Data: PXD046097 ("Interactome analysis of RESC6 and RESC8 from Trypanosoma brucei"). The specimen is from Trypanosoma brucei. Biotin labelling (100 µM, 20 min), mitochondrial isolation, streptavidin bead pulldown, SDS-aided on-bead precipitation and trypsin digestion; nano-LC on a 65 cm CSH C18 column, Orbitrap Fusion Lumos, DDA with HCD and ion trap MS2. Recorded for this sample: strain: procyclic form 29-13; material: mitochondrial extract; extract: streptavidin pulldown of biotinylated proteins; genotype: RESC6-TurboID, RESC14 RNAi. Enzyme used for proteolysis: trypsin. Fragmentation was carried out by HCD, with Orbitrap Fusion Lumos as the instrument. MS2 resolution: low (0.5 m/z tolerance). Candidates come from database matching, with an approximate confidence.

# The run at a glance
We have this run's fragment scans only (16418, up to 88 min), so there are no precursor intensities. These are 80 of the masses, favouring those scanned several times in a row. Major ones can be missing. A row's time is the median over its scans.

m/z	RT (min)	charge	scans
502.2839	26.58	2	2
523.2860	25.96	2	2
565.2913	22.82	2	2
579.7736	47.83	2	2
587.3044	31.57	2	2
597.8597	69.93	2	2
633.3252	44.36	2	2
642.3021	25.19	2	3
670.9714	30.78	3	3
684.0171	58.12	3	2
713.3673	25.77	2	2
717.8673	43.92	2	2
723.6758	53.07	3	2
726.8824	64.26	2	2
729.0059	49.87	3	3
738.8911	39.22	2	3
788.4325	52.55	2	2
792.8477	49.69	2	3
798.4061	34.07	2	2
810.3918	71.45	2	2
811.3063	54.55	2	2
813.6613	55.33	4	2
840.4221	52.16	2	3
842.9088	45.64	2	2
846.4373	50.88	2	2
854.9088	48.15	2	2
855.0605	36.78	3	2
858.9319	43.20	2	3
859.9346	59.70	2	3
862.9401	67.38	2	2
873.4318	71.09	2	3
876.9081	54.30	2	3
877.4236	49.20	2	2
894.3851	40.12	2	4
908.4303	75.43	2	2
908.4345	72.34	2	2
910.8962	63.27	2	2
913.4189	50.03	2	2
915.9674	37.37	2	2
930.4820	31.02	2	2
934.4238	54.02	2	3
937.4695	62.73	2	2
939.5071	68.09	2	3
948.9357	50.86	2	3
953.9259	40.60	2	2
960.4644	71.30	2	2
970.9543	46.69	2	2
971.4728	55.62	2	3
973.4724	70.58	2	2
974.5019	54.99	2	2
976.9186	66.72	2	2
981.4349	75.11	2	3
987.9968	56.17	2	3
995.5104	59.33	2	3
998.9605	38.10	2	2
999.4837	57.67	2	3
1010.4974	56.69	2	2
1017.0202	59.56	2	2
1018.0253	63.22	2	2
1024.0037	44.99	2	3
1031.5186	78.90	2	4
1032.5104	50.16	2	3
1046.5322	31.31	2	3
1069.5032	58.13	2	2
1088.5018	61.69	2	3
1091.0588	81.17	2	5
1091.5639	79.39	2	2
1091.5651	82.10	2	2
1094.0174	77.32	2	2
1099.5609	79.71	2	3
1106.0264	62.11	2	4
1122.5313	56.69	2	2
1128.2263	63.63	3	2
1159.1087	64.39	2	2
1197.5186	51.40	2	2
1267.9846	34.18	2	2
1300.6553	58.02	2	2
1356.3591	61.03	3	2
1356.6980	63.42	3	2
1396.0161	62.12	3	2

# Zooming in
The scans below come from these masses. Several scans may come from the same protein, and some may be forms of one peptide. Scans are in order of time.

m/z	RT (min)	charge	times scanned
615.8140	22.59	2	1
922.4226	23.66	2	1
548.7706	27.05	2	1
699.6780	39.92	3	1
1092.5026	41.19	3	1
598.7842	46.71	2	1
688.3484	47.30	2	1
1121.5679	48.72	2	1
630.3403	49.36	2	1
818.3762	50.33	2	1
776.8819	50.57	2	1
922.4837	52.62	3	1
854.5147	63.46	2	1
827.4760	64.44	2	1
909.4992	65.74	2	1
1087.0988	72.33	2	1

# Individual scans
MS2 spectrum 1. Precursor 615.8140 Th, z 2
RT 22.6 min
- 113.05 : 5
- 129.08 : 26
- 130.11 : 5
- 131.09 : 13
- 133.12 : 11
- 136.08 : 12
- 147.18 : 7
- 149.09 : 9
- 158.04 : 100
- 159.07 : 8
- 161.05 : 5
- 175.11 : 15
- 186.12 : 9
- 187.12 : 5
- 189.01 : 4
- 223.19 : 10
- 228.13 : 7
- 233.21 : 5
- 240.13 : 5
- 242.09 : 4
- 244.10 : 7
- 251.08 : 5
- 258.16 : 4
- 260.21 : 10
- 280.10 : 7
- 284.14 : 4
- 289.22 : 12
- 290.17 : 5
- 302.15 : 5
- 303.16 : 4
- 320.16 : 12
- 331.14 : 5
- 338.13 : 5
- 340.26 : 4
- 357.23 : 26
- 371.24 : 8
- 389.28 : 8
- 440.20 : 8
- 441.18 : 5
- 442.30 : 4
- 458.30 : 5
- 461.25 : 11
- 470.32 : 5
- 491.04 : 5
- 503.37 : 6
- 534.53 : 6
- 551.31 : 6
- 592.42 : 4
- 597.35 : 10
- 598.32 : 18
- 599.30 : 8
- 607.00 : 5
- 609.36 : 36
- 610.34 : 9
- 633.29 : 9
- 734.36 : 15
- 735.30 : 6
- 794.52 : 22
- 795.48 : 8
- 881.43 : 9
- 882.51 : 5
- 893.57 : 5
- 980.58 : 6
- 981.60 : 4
Suggested sequence: YSSVGKPSSYR
Probability: 0.90
Source protein: Uncharacterized protein (Tb07.10C21.590, Q582F9)
What each peak is: y1-NH3 158.04, y1 175.11, a2 223.19, b2-H2O 233.21, b2 251.08, b3-H2O or y2-H2O 320.16, y9(2+) 491.04, y10(2+) 534.53, y5-NH3 592.42, prec-H2O(2+) 607.00, y5 609.36, y5 M+1 610.34, y7 794.52, y7 M+1 795.48, y9 980.58, y9 M+1 981.60

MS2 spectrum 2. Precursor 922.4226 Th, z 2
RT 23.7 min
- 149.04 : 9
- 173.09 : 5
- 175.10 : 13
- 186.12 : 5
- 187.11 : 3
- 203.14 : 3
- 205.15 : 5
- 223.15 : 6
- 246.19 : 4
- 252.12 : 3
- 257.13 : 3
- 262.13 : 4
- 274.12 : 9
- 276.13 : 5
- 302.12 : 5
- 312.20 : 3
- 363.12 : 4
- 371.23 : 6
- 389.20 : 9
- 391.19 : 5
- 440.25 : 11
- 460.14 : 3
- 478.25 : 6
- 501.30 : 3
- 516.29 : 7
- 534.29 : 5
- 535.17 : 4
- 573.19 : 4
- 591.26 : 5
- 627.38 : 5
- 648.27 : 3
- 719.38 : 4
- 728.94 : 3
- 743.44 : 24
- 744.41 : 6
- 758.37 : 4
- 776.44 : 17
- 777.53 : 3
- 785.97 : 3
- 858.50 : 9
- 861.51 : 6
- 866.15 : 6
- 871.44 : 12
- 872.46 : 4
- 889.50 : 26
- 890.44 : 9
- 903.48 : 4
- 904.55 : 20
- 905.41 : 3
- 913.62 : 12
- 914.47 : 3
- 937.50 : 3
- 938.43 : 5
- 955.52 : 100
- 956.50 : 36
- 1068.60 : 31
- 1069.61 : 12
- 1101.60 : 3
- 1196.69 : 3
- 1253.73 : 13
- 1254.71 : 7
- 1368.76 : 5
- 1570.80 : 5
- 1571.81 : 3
Suggested sequence: LC(cam)DSDGKLPDSSEGAHR
Probability: 0.99
Source protein: Transmembrane protein (Tb03.48K5.720, Q582P1)
What each peak is: y1 175.10, a2 246.19, b2 274.12, y2 312.20, b3-H2O 371.23, b3 389.20, y4 440.25, y9(2+) 478.25, b5-H2O 573.19, b5 591.26, y12(2+) 627.38, b6 648.27, y7 743.44, y7 M+1 744.41, b7-H2O 758.37, b7 776.44, b7 M+1 777.53, y15(2+) 785.97, y8 858.50, a8 861.51, y16(2+) 866.15, b8-H2O 871.44, b8 889.50, b8 M+1 890.44, prec-H2O(2+) 913.62, y9-H2O 937.50, y9-NH3 938.43, y9 955.52, y9 M+1 956.50, y10 1068.60, y10 M+1 1069.61, b10 1101.60, y11 1196.69, y12 1253.73, y12 M+1 1254.71, y13 1368.76, y15 1570.80, y15 M+1 1571.81

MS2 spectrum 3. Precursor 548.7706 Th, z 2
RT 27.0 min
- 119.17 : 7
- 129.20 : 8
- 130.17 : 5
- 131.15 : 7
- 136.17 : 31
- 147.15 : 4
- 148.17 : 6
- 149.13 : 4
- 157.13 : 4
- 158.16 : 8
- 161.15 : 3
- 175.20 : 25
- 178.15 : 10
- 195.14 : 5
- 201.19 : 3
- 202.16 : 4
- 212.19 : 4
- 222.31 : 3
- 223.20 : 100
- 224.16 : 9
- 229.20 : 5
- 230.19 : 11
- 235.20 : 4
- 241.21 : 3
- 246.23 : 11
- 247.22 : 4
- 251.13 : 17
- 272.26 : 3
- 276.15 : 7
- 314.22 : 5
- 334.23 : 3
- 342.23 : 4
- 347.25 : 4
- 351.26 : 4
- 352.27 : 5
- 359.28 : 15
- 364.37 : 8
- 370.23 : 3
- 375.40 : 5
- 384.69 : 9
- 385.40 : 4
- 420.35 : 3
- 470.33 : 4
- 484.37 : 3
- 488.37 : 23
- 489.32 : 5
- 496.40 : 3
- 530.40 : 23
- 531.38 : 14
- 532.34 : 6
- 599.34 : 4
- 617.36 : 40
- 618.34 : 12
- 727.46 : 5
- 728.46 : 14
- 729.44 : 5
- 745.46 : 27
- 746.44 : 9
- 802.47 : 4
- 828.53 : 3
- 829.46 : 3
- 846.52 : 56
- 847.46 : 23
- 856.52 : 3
Suggested sequence: SYTQEELAR
Probability: 0.99
Source protein: Transmembrane protein (Tb03.48K5.720, Q582P1)
What each peak is: imm. Y 136.17, y1-H2O 157.13, y1-NH3 158.16, y1 175.20, a2 223.20, y2-NH3 229.20, y2 246.23, b2 251.13, b3-H2O 334.23, y3-NH3 342.23, b3 352.27, y3 359.28, y6-H2O(2+) 364.37, y4-H2O 470.33, y4 488.37, y4 M+1 489.32, y5-H2O 599.34, y5 617.36, y5 M+1 618.34, y6-H2O 727.46, y6-NH3 728.46, y6-NH3 M+1 729.44, y6 745.46, y6 M+1 746.44, y7-H2O 828.53, y7 846.52, y7 M+1 847.46

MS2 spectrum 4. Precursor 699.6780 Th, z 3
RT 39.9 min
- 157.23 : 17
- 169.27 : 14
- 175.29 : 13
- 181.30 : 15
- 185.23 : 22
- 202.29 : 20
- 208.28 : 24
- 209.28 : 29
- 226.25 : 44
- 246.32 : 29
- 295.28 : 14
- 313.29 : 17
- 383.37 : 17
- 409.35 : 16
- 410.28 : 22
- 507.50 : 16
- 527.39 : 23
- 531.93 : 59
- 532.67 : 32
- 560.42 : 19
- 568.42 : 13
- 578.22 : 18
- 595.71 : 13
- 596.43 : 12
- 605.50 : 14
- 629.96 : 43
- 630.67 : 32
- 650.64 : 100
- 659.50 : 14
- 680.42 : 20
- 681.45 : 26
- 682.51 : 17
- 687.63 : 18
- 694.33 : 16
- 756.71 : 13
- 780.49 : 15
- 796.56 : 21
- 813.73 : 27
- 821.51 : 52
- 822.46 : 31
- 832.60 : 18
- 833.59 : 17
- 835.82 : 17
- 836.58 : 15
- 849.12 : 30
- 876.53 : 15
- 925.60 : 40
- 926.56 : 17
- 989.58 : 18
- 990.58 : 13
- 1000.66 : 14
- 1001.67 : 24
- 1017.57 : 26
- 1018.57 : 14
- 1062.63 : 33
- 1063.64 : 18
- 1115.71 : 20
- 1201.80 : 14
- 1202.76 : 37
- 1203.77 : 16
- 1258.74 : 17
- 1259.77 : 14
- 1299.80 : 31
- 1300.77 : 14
Suggested sequence: QPSPQWDPVHEDINAHVK
Probability: 0.99
Source protein: Uncharacterized protein (Tb08.26A17.130, Q57XF5)
What each peak is: b2-H2O 208.28, b2 226.25, y2 246.32, b3-H2O 295.28, b3 313.29, y3 383.37, b4 410.28, y9(2+) 531.93, y5 568.42, y11(2+) 629.96, y6 681.45, y12(2+) 687.63, y13(2+) 780.49, y7 796.56, b7-H2O 821.51, b15-H2O(2+) 849.12, y8 925.60, b9-H2O 1017.57, b9-H2O M+1 1018.57, y9 1062.63, y9 M+1 1063.64, y11 1258.74, y11 M+1 1259.77

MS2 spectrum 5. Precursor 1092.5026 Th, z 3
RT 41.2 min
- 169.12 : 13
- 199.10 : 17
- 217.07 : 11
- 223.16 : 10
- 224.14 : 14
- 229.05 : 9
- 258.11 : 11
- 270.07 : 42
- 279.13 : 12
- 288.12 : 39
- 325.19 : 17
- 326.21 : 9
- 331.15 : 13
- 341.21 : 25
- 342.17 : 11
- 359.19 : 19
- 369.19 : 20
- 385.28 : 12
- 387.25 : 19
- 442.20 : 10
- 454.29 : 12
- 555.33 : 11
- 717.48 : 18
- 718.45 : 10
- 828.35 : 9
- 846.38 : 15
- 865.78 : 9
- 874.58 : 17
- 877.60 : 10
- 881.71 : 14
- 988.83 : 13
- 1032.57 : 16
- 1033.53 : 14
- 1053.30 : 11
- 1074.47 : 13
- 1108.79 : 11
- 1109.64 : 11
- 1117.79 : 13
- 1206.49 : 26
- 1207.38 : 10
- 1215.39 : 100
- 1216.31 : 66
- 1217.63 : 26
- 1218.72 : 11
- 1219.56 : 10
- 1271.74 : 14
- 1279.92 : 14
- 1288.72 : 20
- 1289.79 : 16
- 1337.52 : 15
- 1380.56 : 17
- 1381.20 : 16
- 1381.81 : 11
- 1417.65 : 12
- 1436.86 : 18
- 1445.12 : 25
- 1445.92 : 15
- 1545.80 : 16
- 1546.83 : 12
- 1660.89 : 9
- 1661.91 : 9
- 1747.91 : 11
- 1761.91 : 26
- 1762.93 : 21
Suggested sequence: ESAVESNEPVQETITDQ(deam)EANAGEEGERVEK
Probability: 0.35
Alternative assignments: ESAVESN(deam)EPVQETITDQEANAGEEGERVEK 0.25; ESAVESNEPVQ(deam)ETITDQEANAGEEGERVEK 0.20; ESAVESNEPVQETITDQEANAGEEGERVEK selected as M+1 0.05
Source protein: Adenosine transporter, putative (Tb09.160.5480, Q38EK0)
What each peak is under the best match: b2-H2O 199.10, b2 217.07, b3-H2O 270.07, b3 288.12, b4-H2O 369.19, b4 387.25, y6 717.48, y6 M+1 718.45, b8 846.38, b16(2+) 865.78, y9 1032.57, y20(2+) 1117.79, b23(2+) or y22(2+) 1215.39, y11 1217.63, y11 M+1 1218.72, b24(2+) or y23(2+) 1279.92, y12 1288.72, y12 M+1 1289.79, y24(2+) 1337.52, y25(2+) 1380.56, y13 1417.65, y26(2+) 1445.12

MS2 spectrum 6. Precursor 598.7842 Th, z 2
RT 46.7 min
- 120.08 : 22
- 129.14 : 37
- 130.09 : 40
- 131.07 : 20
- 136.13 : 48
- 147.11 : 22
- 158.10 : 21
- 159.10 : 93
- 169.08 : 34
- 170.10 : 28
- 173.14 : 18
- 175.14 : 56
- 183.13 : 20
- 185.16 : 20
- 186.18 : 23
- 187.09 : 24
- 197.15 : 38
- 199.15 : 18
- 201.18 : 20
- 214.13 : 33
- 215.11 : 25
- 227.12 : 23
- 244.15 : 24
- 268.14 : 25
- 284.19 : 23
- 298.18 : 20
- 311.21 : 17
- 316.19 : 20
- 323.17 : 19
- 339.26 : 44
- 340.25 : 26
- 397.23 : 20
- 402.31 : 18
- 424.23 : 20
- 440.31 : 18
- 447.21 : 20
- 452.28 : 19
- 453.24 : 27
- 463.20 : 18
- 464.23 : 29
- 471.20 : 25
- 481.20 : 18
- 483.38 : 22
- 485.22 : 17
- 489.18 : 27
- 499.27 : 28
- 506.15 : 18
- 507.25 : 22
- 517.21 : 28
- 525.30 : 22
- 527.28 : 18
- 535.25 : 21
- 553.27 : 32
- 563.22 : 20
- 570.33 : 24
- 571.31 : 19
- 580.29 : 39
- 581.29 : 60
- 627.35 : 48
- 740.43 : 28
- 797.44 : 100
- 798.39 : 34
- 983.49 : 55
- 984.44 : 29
Suggested sequence: VNWGLYC(cam)ER
Probability: 0.99
Source protein: Ribosomal protein L22p/L17e (Tb07.13M20.680, Q57Y86)
What each peak is: imm. Y 136.13, y1-NH3 158.10, imm. W 159.10, y1 175.14, a2 186.18, b2-NH3 197.15, b2 214.13, b4-NH3 440.31, y3-NH3 447.21, y3 464.23, b5-NH3 553.27, b5 570.33, y4 627.35, y5 740.43, y6 797.44, y6 M+1 798.39, y7 983.49, y7 M+1 984.44

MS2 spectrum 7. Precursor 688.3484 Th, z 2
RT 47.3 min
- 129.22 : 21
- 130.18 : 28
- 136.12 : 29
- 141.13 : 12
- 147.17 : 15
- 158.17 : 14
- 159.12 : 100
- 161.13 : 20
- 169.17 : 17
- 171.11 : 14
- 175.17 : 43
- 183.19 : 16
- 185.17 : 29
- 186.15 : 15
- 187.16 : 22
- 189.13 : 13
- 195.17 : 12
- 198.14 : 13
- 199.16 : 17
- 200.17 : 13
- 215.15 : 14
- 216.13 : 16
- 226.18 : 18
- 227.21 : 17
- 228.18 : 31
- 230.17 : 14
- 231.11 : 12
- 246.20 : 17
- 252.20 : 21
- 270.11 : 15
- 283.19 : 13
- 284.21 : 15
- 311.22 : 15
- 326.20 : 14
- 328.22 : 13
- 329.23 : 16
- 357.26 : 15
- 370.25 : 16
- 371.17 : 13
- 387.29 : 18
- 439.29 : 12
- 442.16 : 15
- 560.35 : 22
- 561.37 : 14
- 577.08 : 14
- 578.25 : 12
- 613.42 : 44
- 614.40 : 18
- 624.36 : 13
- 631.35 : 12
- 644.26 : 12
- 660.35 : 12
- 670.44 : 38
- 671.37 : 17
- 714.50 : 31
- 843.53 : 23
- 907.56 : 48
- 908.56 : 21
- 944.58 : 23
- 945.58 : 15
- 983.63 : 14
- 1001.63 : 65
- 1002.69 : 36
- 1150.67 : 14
Suggested sequence: TSWGTETPEVLR
Probability: 0.99
Source protein: DNA-directed RNA polymerase (Tb11.02.3530, Q385J0)
What each peak is: y1-NH3 158.17, imm. W 159.12, a2 161.13, b2-H2O 171.11, y1 175.17, b2 189.13, b3-H2O 357.26, y3 387.29, y5 613.42, y5 M+1 614.40, b6-H2O 644.26, y6 714.50, y7 843.53, y8 944.58, y8 M+1 945.58, y9-H2O 983.63, y9 1001.63, y9 M+1 1002.69

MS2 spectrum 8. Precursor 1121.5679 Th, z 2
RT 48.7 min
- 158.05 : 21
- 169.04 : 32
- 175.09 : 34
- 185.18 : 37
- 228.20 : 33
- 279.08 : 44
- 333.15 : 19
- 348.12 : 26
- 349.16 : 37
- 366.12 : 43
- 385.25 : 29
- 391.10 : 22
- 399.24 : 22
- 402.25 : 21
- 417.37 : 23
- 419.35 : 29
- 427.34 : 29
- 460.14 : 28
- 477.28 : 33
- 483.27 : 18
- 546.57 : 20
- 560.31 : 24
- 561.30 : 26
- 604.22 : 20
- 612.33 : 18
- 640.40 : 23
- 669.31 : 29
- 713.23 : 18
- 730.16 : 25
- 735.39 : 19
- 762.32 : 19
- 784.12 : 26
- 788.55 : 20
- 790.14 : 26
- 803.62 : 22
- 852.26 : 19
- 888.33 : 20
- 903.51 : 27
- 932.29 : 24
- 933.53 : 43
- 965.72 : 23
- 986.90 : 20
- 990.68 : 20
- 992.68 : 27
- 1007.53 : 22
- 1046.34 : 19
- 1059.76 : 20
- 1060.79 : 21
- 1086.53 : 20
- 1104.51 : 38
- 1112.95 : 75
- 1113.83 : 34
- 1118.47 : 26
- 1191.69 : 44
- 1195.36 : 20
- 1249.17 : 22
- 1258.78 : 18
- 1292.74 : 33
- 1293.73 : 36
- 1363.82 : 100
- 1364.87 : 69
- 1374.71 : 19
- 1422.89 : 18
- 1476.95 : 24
Suggested sequence: QYGAGTSTIATTTGLSETEVVR
Probability: 0.90
Source protein: DNA-directed DNA polymerase (Tb07.5F10.670, Q57UM9)
What each peak is: y1 175.09, b3 349.16, b4-H2O 402.25, b5 477.28, b6-H2O 560.31, b6-NH3 561.30, b10-NH3 933.53, prec-H2O(2+) 1112.95, y11 1191.69, y12 1292.74, y13 1363.82, y13 M+1 1364.87, y14 1476.95

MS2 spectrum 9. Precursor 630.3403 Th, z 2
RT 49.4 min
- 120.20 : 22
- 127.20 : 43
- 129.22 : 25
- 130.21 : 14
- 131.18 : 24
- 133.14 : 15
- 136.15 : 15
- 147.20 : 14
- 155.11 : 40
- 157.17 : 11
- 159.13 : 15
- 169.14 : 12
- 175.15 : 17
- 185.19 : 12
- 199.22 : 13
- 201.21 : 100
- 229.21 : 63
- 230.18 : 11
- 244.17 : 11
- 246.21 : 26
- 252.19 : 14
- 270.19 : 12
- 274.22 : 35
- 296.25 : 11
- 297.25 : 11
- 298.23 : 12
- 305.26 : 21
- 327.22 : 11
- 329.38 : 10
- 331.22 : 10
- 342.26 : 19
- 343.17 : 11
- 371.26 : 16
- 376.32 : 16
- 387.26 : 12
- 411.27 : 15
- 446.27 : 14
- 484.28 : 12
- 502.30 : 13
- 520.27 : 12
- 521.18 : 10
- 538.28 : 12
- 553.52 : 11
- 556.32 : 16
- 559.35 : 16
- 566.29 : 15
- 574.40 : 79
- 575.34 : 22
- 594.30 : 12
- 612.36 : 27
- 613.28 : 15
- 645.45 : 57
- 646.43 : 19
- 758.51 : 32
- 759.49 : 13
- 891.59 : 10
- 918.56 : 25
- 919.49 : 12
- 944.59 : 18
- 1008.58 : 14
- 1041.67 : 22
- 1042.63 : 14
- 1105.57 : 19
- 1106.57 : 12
Suggested sequence: DILC(cam)IAPTATGK
Probability: 0.99
Source protein: ATP-dependent RNA helicase (Tb10.6k15.3650, Q38AQ5)
What each peak is: y1-H2O 129.22, y1 147.20, a2 201.21, b2 229.21, y3 305.26, b3 342.26, y4 376.32, b4-H2O 484.28, b4 502.30, y6 574.40, y6 M+1 575.34, y7 645.45, y7 M+1 646.43, y8 758.51, y8 M+1 759.49, y9 918.56, y9 M+1 919.49

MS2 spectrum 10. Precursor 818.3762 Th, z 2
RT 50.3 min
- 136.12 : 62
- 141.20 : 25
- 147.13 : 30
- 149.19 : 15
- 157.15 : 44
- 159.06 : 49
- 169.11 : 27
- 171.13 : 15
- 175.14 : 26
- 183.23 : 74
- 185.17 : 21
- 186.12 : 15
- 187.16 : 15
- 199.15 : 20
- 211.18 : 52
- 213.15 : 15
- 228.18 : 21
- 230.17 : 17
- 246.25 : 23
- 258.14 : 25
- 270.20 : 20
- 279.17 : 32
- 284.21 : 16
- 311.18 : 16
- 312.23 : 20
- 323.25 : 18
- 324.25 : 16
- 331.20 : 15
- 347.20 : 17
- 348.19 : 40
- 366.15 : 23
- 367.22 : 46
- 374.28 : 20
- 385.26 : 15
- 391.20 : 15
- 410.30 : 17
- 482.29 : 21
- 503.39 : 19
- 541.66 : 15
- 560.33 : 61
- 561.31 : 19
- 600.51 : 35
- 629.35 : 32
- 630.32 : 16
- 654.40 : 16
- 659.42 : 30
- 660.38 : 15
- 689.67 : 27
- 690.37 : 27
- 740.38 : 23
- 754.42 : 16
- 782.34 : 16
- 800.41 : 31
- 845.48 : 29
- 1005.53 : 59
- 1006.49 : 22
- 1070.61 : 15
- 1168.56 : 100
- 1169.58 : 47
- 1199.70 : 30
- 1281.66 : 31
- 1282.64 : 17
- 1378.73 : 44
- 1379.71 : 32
Suggested sequence: GVTPLYC(cam)TDFDGYK
Probability: 0.99
Source protein: Uncharacterized protein (Tb10.70.1460, Q38B50)
What each peak is: imm. Y 136.12, y1 147.13, b2 157.15, a3 230.17, b3 258.14, y3 367.22, y4 482.29, y8(2+) 503.39, y5 629.35, y5 M+1 630.32, y12(2+) 740.38, y7 845.48, y8 1005.53, y8 M+1 1006.49, y9 1168.56, y9 M+1 1169.58, y10 1281.66, y10 M+1 1282.64, y11 1378.73, y11 M+1 1379.71

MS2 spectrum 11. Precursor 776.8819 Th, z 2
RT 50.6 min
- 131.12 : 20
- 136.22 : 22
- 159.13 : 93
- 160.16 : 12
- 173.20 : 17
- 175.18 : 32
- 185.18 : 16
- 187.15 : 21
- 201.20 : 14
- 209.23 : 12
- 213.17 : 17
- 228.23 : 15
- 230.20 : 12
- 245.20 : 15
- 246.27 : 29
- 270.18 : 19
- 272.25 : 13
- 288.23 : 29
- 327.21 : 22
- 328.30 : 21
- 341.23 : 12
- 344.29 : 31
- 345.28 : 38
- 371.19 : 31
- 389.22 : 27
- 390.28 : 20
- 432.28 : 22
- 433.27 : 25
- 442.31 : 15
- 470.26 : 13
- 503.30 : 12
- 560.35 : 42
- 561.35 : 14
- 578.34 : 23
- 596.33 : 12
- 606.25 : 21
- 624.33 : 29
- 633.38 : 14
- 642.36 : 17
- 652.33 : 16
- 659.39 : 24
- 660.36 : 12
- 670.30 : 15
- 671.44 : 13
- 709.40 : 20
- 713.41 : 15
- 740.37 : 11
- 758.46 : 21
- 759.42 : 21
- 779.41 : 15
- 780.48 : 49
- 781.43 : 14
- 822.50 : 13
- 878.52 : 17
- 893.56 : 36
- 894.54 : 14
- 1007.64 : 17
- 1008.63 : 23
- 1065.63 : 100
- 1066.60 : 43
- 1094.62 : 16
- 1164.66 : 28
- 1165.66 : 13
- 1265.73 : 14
Suggested sequence: TGETVGDIAMQQFR
Probability: 0.99
Source protein: Mitochondrial ribosomal protein S18 (Tb10.6k15.3900, Q38AS2)
What each peak is: a2 131.12, b2 159.13, y1 175.18, b3-H2O 270.18, b3 288.23, b4-H2O 371.19, b4 389.22, y3-H2O 432.28, y3-NH3 433.27, b5-H2O 470.26, y4-H2O 560.35, y4 578.34, y11(2+) 633.38, b7-H2O 642.36, y5 709.40, y6 780.48, y6 M+1 781.43, y7 893.56, y7 M+1 894.54, y8 1008.63, y9 1065.63, y9 M+1 1066.60, y10 1164.66, y10 M+1 1165.66, y11 1265.73

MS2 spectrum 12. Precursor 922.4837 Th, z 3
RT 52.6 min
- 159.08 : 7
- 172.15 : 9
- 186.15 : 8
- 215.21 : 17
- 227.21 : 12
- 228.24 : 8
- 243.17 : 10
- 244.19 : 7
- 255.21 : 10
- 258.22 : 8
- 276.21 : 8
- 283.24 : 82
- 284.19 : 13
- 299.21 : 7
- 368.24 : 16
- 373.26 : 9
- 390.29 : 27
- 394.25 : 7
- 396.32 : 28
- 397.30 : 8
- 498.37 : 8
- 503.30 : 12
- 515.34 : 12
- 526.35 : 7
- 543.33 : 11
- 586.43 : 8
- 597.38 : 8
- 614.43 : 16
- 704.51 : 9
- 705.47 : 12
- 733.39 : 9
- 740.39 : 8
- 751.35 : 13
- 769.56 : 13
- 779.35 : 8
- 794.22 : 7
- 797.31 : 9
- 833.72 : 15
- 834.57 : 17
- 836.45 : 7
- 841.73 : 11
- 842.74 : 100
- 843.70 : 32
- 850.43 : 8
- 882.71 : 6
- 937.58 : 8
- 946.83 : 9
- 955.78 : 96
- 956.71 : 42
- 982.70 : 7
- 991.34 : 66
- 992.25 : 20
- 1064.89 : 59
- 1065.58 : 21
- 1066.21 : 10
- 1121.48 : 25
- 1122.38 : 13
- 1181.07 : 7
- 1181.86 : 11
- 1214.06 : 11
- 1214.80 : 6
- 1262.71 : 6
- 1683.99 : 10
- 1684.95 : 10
Suggested sequence: LEPGQLFAPEPPVRPAESPSYINEK
Probability: 0.99
Source protein: Transmembrane protein (Tb03.48K5.720, Q582P1)
What each peak is: a2 215.21, b2 243.17, y2-H2O 258.22, y2 276.21, y3-NH3 373.26, y3 390.29, y4 503.30, y14(2+) 794.22, y15(2+) 842.74, y8 937.58, y17(2+) 955.78, y18(2+) 991.34, y19(2+) 1064.89, b10-NH3 1065.58, y20(2+) 1121.48, y22(2+) 1214.06, y15 1683.99, y15 M+1 1684.95

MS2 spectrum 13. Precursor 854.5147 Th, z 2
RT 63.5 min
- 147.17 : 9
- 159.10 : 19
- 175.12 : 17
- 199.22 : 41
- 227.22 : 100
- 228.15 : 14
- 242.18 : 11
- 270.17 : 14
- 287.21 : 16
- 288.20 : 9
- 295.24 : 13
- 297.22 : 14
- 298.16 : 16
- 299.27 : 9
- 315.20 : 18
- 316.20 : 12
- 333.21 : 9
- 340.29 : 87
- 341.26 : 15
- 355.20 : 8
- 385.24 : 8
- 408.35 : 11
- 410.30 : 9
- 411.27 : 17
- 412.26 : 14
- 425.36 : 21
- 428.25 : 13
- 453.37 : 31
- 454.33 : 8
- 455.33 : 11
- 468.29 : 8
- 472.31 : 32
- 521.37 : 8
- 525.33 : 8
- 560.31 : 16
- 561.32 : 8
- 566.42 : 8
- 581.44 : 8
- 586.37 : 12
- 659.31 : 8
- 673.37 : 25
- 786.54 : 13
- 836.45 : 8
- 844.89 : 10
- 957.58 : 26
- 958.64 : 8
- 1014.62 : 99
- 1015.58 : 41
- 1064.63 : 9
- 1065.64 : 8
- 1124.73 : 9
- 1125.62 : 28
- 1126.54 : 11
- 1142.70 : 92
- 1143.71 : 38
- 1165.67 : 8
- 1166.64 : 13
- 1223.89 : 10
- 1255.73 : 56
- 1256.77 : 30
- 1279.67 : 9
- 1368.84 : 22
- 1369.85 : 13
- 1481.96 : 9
Suggested sequence: LLLLLQGGNLSNPTVR
Probability: 0.99
Source protein: Uncharacterized protein (Tb07.10C21.590, Q582F9)
What each peak is: y1 175.12, a2 199.22, b2 227.22, b3 340.29, a4 425.36, b4 453.37, y4-NH3 455.33, y4 472.31, b5 566.42, y5 586.37, y6 673.37, y7 786.54, y9 957.58, y9 M+1 958.64, y10 1014.62, y10 M+1 1015.58, y11-NH3 1125.62, y11-NH3 M+1 1126.54, y11 1142.70, y11 M+1 1143.71, y12 1255.73, y12 M+1 1256.77, y13 1368.84, y13 M+1 1369.85, y14 1481.96

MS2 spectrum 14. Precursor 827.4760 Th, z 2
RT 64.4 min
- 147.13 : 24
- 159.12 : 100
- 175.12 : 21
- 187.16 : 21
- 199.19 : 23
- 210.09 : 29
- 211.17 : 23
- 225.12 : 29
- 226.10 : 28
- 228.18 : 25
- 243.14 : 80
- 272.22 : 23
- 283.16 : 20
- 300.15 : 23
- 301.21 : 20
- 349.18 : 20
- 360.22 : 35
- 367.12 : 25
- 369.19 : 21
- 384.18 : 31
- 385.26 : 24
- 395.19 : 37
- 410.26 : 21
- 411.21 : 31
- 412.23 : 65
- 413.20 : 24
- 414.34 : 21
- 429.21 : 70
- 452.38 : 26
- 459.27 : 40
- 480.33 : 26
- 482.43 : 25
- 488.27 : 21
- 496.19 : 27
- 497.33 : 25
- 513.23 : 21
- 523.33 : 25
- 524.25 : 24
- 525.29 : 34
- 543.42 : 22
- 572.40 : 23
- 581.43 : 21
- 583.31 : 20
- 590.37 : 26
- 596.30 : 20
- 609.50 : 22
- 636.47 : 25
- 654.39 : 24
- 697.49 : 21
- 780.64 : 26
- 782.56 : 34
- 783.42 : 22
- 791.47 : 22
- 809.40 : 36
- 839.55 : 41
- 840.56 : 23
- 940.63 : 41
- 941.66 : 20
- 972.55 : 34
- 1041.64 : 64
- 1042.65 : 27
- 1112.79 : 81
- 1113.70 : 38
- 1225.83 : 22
Suggested sequence: QNWLATTGPLIVAAAK
Probability: 0.99
Source protein: Uncharacterized protein (Tb07.10C21.590, Q582F9)
What each peak is: y1 147.13, imm. W 159.12, b2-H2O 225.12, b2 243.14, y3-NH3 272.22, y4 360.22, b3-H2O 411.21, b3-NH3 412.23, b3-NH3 M+1 413.20, b3 429.21, y5 459.27, b4-NH3 525.29, y6 572.40, b5-NH3 596.30, b6-NH3 or y14-H2O(2+) 697.49, y8 782.56, y8 M+1 783.42, y9 839.55, y9 M+1 840.56, y10 940.63, y10 M+1 941.66, y11 1041.64, y11 M+1 1042.65, y12 1112.79, y12 M+1 1113.70, y13 1225.83

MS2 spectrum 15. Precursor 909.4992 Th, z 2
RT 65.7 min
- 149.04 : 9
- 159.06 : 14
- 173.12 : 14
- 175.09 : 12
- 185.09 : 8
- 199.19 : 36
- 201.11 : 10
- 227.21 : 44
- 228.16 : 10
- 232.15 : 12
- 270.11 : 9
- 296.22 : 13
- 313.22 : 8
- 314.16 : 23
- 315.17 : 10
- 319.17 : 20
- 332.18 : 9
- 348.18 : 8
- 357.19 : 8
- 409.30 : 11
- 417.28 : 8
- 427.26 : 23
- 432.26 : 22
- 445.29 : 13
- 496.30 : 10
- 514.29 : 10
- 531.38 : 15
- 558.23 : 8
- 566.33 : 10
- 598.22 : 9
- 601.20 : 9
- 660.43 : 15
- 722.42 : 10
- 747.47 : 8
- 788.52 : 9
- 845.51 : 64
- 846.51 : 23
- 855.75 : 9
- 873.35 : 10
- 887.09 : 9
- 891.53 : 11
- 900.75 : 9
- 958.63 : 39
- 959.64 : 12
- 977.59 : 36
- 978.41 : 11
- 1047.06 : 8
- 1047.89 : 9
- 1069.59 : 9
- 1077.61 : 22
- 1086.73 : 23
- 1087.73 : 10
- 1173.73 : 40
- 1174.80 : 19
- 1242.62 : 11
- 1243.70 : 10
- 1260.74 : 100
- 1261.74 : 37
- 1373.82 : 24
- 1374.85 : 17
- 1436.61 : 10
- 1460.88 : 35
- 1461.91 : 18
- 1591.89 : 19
Suggested sequence: LLMSLSSQLGQEVLSGR
Probability: 0.99
Source protein: Uncharacterized protein (Tb07.10C21.590, Q582F9)
What each peak is: y1 175.09, a2 199.19, b2 227.21, y2 232.15, y3 319.17, a4 417.28, b4-H2O 427.26, y4 432.26, b4 445.29, y5-NH3 514.29, y5 531.38, y6 660.43, y7 788.52, y8 845.51, y8 M+1 846.51, prec-H2O(2+) 900.75, y9 958.63, y9 M+1 959.64, y10-NH3 1069.59, y10 1086.73, y10 M+1 1087.73, y11 1173.73, y11 M+1 1174.80, y12 1260.74, y12 M+1 1261.74, y13 1373.82, y13 M+1 1374.85, y14 1460.88, y14 M+1 1461.91, y15 1591.89

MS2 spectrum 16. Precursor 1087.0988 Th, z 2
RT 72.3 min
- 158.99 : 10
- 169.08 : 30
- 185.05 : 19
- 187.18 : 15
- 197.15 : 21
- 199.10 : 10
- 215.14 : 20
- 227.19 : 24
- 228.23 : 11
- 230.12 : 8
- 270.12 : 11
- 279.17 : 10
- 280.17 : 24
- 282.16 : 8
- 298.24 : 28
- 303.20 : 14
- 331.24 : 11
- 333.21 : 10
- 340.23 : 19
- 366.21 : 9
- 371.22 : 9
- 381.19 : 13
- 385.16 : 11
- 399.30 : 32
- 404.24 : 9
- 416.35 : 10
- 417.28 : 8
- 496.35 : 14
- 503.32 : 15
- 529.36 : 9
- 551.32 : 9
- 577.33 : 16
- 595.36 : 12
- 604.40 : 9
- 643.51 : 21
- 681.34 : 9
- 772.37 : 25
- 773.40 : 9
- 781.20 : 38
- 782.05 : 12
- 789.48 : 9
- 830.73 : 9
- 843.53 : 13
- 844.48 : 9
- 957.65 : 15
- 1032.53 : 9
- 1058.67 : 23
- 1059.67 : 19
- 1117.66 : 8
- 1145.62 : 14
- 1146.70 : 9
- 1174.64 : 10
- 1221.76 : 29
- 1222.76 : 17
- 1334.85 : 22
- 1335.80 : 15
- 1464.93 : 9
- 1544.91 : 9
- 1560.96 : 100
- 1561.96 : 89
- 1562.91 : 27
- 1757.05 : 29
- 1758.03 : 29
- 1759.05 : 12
Suggested sequence: LTTTPVPELYTNAENLLGVK
Probability: 0.99
Source protein: DNA-directed DNA polymerase (Tb07.5F10.670, Q57UM9)
What each peak is: a2 187.18, b2-H2O 197.15, b2 215.14, b3-H2O 298.24, y3 303.20, b4-H2O 399.30, y4 416.35, b5-H2O 496.35, y5 529.36, b6-H2O 595.36, y6 643.51, y14(2+) 781.20, y15(2+) 830.73, y8 843.53, y8 M+1 844.48, y9 957.65, y10 1058.67, y11 1221.76, y11 M+1 1222.76, y12 1334.85, y12 M+1 1335.80, y14 1560.96, y14 M+1 1561.96, y16 1757.05, b16 1758.03, b16 M+1 1759.05

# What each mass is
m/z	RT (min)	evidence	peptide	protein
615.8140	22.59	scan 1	YSSVGKPSSYR	Tb07.10C21.590
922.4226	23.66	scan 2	LC(cam)DSDGKLPDSSEGAHR	Tb03.48K5.720
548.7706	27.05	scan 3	SYTQEELAR	Tb03.48K5.720
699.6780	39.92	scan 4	QPSPQWDPVHEDINAHVK	Tb08.26A17.130
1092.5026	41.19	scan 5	ESAVESNEPVQETITDQ(deam)EANAGEEGERVEK (modification uncertain)	Adenosine transporter, putative (Q38EK0)
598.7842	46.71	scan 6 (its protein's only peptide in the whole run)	VNWGLYC(cam)ER	Tb07.13M20.680 (rests on one peptide)
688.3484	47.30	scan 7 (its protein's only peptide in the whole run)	TSWGTETPEVLR	DNA-directed RNA polymerase (Q385J0) (rests on one peptide)
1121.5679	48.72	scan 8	QYGAGTSTIATTTGLSETEVVR	Tb07.5F10.670
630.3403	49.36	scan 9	DILC(cam)IAPTATGK	ATP-dependent RNA helicase (Q38AQ5)
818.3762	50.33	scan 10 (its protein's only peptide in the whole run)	GVTPLYC(cam)TDFDGYK	Uncharacterized protein (Q38B50) (rests on one peptide)
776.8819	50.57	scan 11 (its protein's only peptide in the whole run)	TGETVGDIAMQQFR	Mitochondrial ribosomal protein S18 (Q38AS2) (rests on one peptide)
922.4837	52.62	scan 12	LEPGQLFAPEPPVRPAESPSYINEK	Tb03.48K5.720
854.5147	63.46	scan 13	LLLLLQGGNLSNPTVR	Tb07.10C21.590
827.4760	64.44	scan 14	QNWLATTGPLIVAAAK	Tb07.10C21.590
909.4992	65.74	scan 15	LLMSLSSQLGQEVLSGR	Tb07.10C21.590
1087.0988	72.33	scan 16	LTTTPVPELYTNAENLLGVK	Tb07.5F10.670

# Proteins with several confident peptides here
- Scans 1, 13, 14 and 15: 4 peptides of Uncharacterized protein (Tb07.10C21.590, Q582F9). These scans cover residues 721-737, 1199-1214, 1267-1282 and 1393-1403 of its 1988 residues.
- Scans 2, 3 and 12: 3 peptides of Transmembrane protein (Tb03.48K5.720, Q582P1). These scans cover residues 69-93, 245-253 and 308-324 of its 474 residues.
- Scans 8 and 16: 2 peptides of DNA-directed DNA polymerase (Tb07.5F10.670, Q57UM9). These scans cover residues 952-971 and 1451-1472 of its 1649 residues.